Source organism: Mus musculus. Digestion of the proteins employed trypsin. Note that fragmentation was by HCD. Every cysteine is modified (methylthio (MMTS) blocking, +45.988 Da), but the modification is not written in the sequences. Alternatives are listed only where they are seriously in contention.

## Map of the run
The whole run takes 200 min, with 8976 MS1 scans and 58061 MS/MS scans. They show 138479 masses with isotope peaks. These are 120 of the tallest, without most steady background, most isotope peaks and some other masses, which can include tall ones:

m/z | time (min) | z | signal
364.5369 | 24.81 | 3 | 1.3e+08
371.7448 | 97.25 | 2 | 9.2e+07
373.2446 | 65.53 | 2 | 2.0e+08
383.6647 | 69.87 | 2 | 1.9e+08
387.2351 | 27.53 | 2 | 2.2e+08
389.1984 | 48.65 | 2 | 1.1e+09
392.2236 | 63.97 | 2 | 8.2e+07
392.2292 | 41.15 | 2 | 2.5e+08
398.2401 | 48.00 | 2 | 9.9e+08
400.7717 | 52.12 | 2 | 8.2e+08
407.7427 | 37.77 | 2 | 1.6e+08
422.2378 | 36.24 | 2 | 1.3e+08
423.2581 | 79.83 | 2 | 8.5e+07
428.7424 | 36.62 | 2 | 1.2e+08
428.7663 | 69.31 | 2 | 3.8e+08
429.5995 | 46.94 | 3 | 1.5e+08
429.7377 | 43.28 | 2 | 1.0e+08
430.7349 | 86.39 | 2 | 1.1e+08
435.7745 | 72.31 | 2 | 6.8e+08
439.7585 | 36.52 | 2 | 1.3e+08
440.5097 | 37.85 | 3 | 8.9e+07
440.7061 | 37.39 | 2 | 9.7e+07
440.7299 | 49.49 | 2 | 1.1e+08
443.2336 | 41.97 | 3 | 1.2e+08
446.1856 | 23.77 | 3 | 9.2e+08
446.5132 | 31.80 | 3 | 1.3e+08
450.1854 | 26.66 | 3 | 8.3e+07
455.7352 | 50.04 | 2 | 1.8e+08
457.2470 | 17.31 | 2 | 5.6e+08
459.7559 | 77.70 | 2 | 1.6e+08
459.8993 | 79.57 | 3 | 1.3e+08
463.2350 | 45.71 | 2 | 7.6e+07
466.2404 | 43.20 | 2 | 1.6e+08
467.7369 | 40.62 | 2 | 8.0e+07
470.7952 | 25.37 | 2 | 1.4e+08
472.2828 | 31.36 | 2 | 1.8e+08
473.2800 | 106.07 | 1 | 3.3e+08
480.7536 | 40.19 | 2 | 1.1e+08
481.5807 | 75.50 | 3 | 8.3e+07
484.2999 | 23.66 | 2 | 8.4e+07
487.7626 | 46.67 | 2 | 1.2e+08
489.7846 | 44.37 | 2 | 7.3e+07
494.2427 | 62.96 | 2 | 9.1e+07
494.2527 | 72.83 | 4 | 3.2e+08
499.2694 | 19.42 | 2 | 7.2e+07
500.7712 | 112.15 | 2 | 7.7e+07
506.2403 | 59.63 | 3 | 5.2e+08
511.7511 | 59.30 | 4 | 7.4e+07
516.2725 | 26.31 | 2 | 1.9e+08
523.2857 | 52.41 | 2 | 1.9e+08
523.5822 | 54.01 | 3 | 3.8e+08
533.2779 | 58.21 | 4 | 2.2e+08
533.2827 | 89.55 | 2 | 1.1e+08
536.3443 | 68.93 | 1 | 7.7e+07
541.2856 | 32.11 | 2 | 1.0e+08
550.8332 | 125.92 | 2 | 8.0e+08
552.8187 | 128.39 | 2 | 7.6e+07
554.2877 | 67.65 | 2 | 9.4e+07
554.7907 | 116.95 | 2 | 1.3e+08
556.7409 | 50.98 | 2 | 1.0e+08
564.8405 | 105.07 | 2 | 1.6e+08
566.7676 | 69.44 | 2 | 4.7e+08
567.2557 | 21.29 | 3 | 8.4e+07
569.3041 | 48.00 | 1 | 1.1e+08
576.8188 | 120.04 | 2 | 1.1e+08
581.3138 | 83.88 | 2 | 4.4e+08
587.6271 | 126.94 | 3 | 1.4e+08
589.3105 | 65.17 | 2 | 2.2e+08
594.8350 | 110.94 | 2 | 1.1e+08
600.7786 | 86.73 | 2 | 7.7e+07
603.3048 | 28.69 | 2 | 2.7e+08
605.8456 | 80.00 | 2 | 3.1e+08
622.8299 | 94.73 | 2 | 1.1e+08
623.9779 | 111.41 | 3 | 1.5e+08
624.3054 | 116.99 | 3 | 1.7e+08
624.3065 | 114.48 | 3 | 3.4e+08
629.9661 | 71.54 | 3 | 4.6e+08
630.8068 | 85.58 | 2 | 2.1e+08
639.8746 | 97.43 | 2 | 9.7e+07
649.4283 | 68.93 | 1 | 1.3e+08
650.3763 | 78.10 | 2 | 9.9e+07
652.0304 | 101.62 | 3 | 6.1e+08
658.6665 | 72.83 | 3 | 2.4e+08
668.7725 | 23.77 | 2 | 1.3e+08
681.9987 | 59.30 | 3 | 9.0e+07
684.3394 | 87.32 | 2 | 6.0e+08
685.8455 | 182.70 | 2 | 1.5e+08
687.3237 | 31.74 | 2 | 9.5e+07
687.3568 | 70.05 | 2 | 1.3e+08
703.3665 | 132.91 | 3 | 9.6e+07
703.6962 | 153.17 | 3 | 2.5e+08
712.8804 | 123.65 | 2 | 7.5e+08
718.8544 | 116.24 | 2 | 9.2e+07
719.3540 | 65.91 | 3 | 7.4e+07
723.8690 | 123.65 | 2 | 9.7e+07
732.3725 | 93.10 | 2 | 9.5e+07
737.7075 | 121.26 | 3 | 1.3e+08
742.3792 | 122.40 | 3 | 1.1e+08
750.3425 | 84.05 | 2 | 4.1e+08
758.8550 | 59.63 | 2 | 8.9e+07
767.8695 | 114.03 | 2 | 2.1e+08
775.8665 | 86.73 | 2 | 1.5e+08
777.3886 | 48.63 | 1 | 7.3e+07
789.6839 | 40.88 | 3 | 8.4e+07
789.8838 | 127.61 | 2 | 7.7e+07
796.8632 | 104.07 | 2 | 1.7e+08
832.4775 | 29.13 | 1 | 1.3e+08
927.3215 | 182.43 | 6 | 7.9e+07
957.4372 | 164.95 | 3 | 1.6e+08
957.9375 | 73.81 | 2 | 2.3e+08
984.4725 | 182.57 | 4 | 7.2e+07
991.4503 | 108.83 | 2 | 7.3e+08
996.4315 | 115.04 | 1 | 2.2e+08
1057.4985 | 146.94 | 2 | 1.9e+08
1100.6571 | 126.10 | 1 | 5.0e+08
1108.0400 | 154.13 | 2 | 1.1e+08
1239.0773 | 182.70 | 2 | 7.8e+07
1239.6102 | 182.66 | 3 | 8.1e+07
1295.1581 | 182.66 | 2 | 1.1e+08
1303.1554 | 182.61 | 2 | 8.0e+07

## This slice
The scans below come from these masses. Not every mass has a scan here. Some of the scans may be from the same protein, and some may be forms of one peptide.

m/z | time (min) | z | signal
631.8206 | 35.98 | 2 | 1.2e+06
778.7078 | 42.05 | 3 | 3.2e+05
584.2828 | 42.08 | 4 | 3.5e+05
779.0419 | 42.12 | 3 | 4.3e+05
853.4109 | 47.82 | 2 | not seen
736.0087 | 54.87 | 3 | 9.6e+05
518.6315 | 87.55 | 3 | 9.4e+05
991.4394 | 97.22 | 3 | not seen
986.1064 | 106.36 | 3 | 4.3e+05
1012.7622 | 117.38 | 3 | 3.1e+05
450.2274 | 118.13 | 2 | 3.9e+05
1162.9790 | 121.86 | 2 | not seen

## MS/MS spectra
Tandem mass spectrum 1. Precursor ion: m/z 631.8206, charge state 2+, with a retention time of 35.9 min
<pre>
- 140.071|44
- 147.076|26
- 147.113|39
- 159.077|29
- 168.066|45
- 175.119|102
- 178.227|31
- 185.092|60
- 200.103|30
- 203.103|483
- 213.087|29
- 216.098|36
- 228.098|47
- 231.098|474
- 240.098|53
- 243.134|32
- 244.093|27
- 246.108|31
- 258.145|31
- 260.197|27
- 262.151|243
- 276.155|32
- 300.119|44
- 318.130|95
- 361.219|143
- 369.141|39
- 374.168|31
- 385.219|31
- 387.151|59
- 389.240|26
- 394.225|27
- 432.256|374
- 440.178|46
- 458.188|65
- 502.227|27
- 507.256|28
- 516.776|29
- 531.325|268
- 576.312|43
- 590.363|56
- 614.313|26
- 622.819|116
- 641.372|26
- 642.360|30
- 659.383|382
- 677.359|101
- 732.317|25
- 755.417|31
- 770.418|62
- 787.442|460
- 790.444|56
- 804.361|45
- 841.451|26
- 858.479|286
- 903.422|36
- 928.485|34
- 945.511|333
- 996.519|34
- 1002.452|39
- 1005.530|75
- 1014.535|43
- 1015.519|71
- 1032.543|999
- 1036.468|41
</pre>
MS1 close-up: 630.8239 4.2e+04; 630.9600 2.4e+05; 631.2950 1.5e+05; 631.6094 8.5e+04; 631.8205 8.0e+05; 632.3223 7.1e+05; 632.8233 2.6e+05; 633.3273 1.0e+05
What each peak is:
159.077 int SA
175.119 y1
200.103 int AQ
203.103 a2
213.087 b2-H2O
228.098 int SSA-H2O
231.098 b2
246.108 int SSA
258.145 int AVS
262.151 y2
300.119 b3-H2O
318.130 b3
361.219 y3
374.168 int SSAQ
385.219 y7-H2O²⁺
387.151 b4-H2O
394.225 y7²⁺
432.256 y4
458.188 b5-H2O
516.776 y10²⁺
531.325 y5
622.819 p-H2O²⁺
641.372 y6-H2O
642.360 y6-NH3
659.383 y6
732.317 b7
770.418 y7-NH3
787.442 y7
841.451 y8-NH3
858.479 y8
928.485 y9-NH3
945.511 y9
1014.535 y10-H2O
1015.519 y10-NH3
1032.543 y10
Match: TESSAQQVAVSR
Est. probability: 0.99

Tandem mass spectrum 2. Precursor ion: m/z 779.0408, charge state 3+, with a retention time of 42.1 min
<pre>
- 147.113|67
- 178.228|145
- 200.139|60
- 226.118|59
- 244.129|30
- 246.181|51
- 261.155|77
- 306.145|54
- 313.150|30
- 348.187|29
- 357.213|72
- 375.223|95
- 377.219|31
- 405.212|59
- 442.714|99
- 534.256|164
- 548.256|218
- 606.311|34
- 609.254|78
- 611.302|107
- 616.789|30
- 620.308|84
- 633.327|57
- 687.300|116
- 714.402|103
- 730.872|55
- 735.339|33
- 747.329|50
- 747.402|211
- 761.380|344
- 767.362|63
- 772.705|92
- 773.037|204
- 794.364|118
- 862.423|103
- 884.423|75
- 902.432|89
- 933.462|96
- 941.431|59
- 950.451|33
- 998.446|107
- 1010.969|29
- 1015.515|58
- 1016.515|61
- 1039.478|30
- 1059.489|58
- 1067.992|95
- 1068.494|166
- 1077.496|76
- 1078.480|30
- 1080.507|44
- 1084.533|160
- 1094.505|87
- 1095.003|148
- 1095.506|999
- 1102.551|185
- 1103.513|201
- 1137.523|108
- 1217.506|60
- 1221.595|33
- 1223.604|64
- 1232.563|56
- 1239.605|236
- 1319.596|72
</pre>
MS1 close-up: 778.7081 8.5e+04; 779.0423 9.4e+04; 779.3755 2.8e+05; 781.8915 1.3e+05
What each peak is:
147.113 y1
200.139 b2
244.129 y2-NH3
261.155 y2
306.145 b8-H2O²⁺
348.187 y3
442.714 b11-H2O²⁺
548.256 y12²⁺
611.302 b14-H2O²⁺
616.789 y13²⁺
620.308 b14²⁺
767.362 y16²⁺
772.705 p-H2O³⁺
773.037 p-NH3³⁺
794.364 y9
884.423 b11-H2O
902.432 b11
941.431 y10
950.451 b22²⁺
998.446 y11
1010.969 y22²⁺
1015.515 b12
1016.515 b12 isotope
1039.478 y23²⁺
1067.992 y24²⁺
1068.494 y24²⁺ isotope
1077.496 y12-H2O
1078.480 y12-NH3
1084.533 b13-H2O
1094.505 b25²⁺
1095.003 y25-NH3²⁺
1095.506 y12
1102.551 b13
1103.513 y25²⁺
1221.595 b14-H2O
1232.563 y13
1239.605 b14
1319.596 y14
Match: KAGGGGSNATTLSHPGFGTSGGSSNK selected as M+1
Est. probability: 0.99

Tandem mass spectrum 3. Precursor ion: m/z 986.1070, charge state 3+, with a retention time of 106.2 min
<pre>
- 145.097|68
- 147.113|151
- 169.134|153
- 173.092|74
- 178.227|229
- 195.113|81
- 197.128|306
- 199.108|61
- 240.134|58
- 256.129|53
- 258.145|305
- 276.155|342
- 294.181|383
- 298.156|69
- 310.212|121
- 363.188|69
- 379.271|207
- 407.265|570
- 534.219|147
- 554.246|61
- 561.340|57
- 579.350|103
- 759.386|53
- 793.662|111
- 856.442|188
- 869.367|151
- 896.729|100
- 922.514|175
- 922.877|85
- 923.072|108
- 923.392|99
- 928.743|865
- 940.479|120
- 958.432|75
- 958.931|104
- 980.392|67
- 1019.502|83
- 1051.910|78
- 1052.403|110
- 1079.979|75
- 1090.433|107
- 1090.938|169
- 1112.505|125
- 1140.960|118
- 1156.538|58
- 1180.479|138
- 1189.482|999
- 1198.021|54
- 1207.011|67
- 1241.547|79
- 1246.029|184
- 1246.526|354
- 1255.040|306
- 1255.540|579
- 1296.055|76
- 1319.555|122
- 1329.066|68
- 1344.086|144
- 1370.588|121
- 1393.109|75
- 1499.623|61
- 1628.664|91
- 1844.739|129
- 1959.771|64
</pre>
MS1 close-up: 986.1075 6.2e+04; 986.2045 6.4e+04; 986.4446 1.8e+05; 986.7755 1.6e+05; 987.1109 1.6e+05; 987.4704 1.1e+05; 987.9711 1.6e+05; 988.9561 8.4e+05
What each peak is:
145.097 a2
147.113 y1
173.092 b2
256.129 int PTG
258.145 y2-H2O
276.155 y2
294.181 int PPV
310.212 int PVL
407.265 int PPVL
534.219 int PTGYD
554.246 y4
561.340 b6-H2O
579.350 b6
869.367 y7
922.877 y15²⁺
928.743 y24³⁺
980.392 y16²⁺
1090.433 y18²⁺
1090.938 y18²⁺ isotope
1112.505 y9
1140.960 y19²⁺
1180.479 y20-H2O²⁺
1189.482 y20²⁺
1241.547 y10
1246.029 y21²⁺
1246.526 y21²⁺ isotope
1344.086 y23²⁺
1370.588 y11
1499.623 y12
1628.664 y13
1844.739 y15
1959.771 y16
Match: TAPPVLPTGYDSEEEEESRPMSYDEK
Est. probability: 0.99

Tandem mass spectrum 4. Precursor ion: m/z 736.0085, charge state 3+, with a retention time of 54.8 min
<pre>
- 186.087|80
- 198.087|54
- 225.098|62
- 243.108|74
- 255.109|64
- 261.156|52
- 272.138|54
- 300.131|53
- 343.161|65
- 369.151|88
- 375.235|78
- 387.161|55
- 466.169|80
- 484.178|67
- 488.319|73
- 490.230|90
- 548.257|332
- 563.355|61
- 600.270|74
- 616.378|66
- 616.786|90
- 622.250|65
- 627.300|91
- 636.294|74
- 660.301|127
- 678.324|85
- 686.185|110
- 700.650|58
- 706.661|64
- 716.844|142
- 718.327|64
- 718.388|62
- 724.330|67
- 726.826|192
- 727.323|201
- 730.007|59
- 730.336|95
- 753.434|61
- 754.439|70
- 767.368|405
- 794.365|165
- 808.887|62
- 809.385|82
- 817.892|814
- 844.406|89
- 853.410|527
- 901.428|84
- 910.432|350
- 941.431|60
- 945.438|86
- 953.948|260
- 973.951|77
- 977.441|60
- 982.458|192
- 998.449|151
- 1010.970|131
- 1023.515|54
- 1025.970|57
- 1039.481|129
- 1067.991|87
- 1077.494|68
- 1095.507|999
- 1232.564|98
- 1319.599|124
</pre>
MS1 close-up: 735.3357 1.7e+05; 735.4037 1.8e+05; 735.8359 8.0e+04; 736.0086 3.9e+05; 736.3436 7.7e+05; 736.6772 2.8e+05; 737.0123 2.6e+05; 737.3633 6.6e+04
What each peak is:
186.087 b3
225.098 b4-H2O
243.108 b4
261.156 y2
272.138 a5
300.131 b5
369.151 b6-H2O
387.161 b6
484.178 b7-NH3
548.257 y12²⁺
616.786 y13²⁺
636.294 y7
660.301 y14²⁺
716.844 y15²⁺
726.826 b17-NH3²⁺
727.323 b17-NH3²⁺ isotope
730.007 p-H2O³⁺
730.336 p-NH3³⁺
767.368 y16²⁺
794.365 y9
808.887 y17-H2O²⁺
809.385 y17-NH3²⁺
817.892 y17²⁺
844.406 y18-H2O²⁺
853.410 y18²⁺
901.428 y19-H2O²⁺
910.432 y19²⁺
941.431 y10
945.438 y20-NH3²⁺
953.948 y20²⁺
973.951 y21-NH3²⁺
982.458 y21²⁺
998.449 y11
1010.970 y22²⁺
1039.481 y23²⁺
1067.991 y24²⁺
1077.494 y12-H2O
1095.507 y12
1232.564 y13
1319.599 y14
Match: AGGGGSNATTLSHPGFGTSGGSSNK
Est. probability: 0.99

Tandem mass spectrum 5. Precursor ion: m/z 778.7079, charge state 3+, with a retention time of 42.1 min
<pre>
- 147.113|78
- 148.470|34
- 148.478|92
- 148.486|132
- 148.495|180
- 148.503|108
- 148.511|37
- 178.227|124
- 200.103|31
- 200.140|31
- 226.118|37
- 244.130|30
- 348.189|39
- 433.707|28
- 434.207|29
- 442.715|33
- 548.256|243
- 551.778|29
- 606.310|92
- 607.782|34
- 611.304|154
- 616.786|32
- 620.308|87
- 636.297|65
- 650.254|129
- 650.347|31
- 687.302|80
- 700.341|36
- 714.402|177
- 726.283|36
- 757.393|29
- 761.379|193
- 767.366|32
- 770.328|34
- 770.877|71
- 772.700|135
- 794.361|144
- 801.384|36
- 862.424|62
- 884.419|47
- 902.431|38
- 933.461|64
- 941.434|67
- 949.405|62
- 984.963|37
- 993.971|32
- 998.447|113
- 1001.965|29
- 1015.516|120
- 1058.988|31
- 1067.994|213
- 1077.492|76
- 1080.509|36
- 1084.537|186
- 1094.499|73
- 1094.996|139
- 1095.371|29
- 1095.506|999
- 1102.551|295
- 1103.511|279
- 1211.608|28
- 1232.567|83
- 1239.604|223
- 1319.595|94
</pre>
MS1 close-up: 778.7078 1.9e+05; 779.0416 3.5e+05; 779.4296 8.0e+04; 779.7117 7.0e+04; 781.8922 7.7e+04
Compared with scan 4, this peptide measures about 128.10 Da heavier. Shared peaks include scan 4's y11, y12, y12²⁺, y13, y13²⁺, y14, y16²⁺ and y24²⁺. Shifted by that mass, divided by the ion's charge: that scan's y23²⁺ to 1103.511 (y25²⁺ here).
What each peak is:
147.113 y1
200.140 b2
244.130 y2-NH3
348.189 y3
442.715 b11-H2O²⁺
548.256 y12²⁺
551.778 b13²⁺
607.782 y13-H2O²⁺
611.304 b14-H2O²⁺
616.786 y13²⁺
620.308 b14²⁺
636.297 y7
700.341 b9
767.366 y16²⁺
770.877 b17²⁺
772.700 p-H2O³⁺
794.361 y9
801.384 b10
884.419 b11-H2O
902.431 b11
941.434 y10
984.963 b23-H2O²⁺
993.971 b23²⁺
998.447 y11
1001.965 y22-H2O²⁺
1015.516 b12
1058.988 y24-H2O²⁺
1067.994 y24²⁺
1077.492 y12-H2O
1084.537 b13-H2O
1094.499 b25²⁺
1094.996 y25-NH3²⁺
1095.506 y12
1102.551 b13
1103.511 y25²⁺
1211.608 a14
1232.567 y13
1239.604 b14
1319.595 y14
Match: KAGGGGSNATTLSHPGFGTSGGSSNK
Est. probability: 0.99

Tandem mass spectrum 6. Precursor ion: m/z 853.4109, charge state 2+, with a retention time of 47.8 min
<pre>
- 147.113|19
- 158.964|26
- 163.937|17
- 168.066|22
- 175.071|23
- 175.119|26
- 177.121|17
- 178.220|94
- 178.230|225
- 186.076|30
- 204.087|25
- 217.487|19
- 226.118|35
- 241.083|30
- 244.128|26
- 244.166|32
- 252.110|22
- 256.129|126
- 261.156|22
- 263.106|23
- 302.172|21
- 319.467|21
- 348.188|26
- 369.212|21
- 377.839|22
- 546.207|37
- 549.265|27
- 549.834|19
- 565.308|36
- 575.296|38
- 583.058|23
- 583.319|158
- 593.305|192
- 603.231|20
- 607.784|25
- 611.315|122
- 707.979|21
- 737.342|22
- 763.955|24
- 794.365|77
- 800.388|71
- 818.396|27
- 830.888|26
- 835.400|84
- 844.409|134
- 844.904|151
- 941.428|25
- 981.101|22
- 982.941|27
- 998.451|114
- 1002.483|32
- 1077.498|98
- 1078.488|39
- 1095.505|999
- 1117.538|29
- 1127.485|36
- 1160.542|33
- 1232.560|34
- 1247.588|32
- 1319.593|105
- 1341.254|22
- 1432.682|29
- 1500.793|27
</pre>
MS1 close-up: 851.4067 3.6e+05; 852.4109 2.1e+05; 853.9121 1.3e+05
Against scan 4, this peptide measures about 500.20 Da lighter. Shared peaks include scan 4's y2, y9, y10, y11, y12, y13 and y14.
What each peak is:
147.113 y1
175.071 int SS
244.128 y2-NH3
256.129 b3-H2O
261.156 y2
302.172 int TLS
348.188 y3
369.212 b4-H2O
549.265 y6
583.319 a6
593.305 b6-H2O
611.315 b6
737.342 y8
794.365 y9
844.409 p-H2O²⁺
844.904 p-NH3²⁺
941.428 y10
998.451 y11
1077.498 y12-H2O
1078.488 y12-NH3
1095.505 y12
1232.560 y13
1319.593 y14
1432.682 y15
Match: ATTLSHPGFGTSGGSSNK
Est. probability: 0.99

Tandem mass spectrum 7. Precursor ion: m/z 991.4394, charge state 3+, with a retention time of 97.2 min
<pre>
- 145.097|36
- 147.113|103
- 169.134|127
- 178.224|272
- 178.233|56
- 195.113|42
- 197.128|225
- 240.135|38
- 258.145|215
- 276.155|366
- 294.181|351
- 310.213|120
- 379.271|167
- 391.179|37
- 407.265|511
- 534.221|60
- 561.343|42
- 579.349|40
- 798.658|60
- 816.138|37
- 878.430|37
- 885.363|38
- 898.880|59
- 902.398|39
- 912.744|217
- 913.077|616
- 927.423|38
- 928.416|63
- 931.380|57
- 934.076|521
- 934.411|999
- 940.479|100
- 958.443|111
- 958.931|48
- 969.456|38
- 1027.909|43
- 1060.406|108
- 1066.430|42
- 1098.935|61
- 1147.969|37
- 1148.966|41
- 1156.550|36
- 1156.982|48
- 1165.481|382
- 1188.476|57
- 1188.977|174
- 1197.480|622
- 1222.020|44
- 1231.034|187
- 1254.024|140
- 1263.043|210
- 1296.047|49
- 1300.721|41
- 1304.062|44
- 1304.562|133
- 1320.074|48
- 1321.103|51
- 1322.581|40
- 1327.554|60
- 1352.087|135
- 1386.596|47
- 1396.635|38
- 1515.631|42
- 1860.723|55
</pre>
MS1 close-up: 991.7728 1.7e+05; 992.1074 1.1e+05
Against scan 3, the neutral mass is about 16.00 Da heavier. The peaks in common include that scan's b6, y1 and y2. Shifted by that mass, divided by the ion's charge: scan 3's y7 to 885.363, y11 to 1386.596, y12 to 1515.631, y15 to 1860.723, y19²⁺ to 1148.966.
What each peak is:
145.097 a2
147.113 y1
258.145 y2-H2O
276.155 y2
294.181 int PPV
310.213 int PVL
391.179 y3
407.265 int PPVL
534.221 int PTGYD
561.343 b6-H2O
579.349 b6
885.363 y7
934.076 y24³⁺
934.411 y24³⁺ isotope
1148.966 y19²⁺
1165.481 y20-CH4SO²⁺
1188.476 y20-H2O²⁺
1188.977 y20-NH3²⁺
1197.480 y20²⁺
1222.020 y21-CH4SO²⁺
1254.024 y21²⁺
1322.581 y11-CH4SO
1352.087 y23²⁺
1386.596 y11
1515.631 y12
1860.723 y15
Match: TAPPVLPTGYDSEEEEESRPM[Oxidation]SYDEK
Est. probability: 0.90

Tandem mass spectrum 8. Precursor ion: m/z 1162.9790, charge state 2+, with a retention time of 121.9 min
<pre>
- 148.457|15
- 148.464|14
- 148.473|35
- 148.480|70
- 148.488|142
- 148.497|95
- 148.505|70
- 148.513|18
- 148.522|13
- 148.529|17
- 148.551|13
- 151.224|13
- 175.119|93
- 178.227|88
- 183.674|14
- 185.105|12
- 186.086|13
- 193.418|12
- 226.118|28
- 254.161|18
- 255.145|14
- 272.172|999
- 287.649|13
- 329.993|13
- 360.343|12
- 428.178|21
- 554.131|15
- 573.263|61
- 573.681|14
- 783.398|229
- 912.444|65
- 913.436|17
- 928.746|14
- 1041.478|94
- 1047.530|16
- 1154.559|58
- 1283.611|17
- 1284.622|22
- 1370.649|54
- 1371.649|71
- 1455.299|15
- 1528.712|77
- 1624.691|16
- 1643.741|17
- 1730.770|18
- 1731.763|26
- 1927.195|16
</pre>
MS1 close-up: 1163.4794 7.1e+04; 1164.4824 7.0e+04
What each peak is:
175.119 y1
226.118 b3-H2O
254.161 y2-H2O
255.145 y2-NH3
272.172 y2
428.178 b5-H2O
573.263 y5
783.398 y7
912.444 y8
1041.478 y9
1154.559 y10
1283.611 y11
1284.622 y11 isotope
1370.649 y12
1371.649 y12 isotope
1528.712 y14
1643.741 y15
1730.770 y16
1731.763 y16 isotope
Match: GSVSDCSDGTSELEEPLGEDPR
Est. probability: 0.99

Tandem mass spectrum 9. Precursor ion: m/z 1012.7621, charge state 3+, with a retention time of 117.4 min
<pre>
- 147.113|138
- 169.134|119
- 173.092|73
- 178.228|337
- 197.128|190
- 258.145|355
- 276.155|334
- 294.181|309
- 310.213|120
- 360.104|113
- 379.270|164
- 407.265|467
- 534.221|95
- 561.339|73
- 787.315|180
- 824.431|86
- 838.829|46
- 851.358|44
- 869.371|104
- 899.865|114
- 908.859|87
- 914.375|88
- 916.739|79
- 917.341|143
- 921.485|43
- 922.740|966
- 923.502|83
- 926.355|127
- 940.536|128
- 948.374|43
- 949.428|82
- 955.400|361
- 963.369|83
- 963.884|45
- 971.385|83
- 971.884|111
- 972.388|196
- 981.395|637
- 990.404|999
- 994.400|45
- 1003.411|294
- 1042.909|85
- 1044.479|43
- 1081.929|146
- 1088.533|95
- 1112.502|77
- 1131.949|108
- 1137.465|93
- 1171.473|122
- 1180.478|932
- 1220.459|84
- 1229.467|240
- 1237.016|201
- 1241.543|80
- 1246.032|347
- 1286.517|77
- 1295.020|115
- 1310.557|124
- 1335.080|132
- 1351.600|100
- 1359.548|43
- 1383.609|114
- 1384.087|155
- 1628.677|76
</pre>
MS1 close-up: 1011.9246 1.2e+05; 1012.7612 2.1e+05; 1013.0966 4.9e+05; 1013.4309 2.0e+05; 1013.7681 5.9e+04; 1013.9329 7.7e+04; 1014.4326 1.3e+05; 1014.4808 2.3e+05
Relative to scan 3, the neutral mass is about 79.97 Da heavier. The peaks in common include that scan's b2, y1, y2, y7, y9, y10 and y13. Shifted by that mass, divided by the ion's charge: scan 3's y20²⁺ to 1229.467, y24³⁺ to 955.400.
What each peak is:
147.113 y1
173.092 b2
258.145 y2-H2O
276.155 y2
294.181 int PPV
310.213 int PVL
407.265 int PPVL
534.221 int PTGYD
561.339 b6-H2O
851.358 y7-H2O
869.371 y7
955.400 y24³⁺
971.385 y16-H3PO4²⁺
971.884 y16-H3PO4²⁺ isotope
972.388 y16-H3PO4²⁺ 2nd isotope
1112.502 y9
1131.949 y19-H3PO4²⁺
1180.478 y20-H3PO4²⁺
1220.459 y20-H2O²⁺
1229.467 y20²⁺
1237.016 y21-H3PO4²⁺
1241.543 y10
1335.080 y23-H3PO4²⁺
1383.609 y24-H3PO4²⁺
1628.677 y13
Match: TAPPVLPTGYDS[Phospho]EEEEESRPMSYDEK
Est. probability: 0.85

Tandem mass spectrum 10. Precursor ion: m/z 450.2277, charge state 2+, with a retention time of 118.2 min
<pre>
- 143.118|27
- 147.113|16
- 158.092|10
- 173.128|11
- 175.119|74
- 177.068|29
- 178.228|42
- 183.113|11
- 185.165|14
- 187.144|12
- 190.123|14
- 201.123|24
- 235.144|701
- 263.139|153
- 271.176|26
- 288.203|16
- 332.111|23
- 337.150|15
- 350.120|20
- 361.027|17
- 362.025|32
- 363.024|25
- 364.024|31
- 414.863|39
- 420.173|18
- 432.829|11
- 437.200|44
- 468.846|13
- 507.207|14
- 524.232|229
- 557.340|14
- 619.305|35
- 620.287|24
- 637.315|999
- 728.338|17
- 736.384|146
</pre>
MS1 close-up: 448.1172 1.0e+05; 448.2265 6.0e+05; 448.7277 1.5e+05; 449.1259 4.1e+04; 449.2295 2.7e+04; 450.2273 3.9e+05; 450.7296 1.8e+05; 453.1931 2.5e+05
What each peak is:
158.092 y1-NH3
173.128 int LS-CO
175.119 y1
183.113 int LS-H2O
201.123 int LS
235.144 a2
263.139 b2
271.176 y2-NH3
288.203 y2
332.111 int LSC-H2O
350.120 int LSC
420.173 y3-NH3
437.200 y3
507.207 y4-NH3
524.232 y4
619.305 y5-H2O
620.287 y5-NH3
637.315 y5
736.384 y6
Match: YVLSCLR
Est. probability: 0.99

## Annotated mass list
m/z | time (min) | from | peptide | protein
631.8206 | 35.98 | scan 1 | TESSAQQVAVSR | Brd2
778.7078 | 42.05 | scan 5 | KAGGGGSNATTLSHPGFGTSGGSSNK | Brd2
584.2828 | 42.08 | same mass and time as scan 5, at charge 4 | KAGGGGSNATTLSHPGFGTSGGSSNK | Brd2
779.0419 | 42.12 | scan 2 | KAGGGGSNATTLSHPGFGTSGGSSNK selected as M+1 | Brd2
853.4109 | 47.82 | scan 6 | ATTLSHPGFGTSGGSSNK | Brd2
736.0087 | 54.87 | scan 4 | AGGGGSNATTLSHPGFGTSGGSSNK | Brd2
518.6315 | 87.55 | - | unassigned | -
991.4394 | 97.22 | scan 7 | TAPPVLPTGYDSEEEEESRPM[Oxidation]SYDEK | Brd2
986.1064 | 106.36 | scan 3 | TAPPVLPTGYDSEEEEESRPMSYDEK | Brd2
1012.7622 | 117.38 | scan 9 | TAPPVLPTGYDS[Phospho]EEEEESRPMSYDEK | Brd2
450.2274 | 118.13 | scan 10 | YVLSCLR | Brd2
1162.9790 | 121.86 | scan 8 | GSVSDCSDGTSELEEPLGEDPR | Erf

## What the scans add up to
- Scans 1, 2, 3, 4, 5, 6, 7, 9 and 10: 6 peptides of Bromodomain-containing protein 2 (Brd2, Q7JJ13). These scans cover residues 587-612, 620-645, 700-706 and 759-770 of its 798 residues.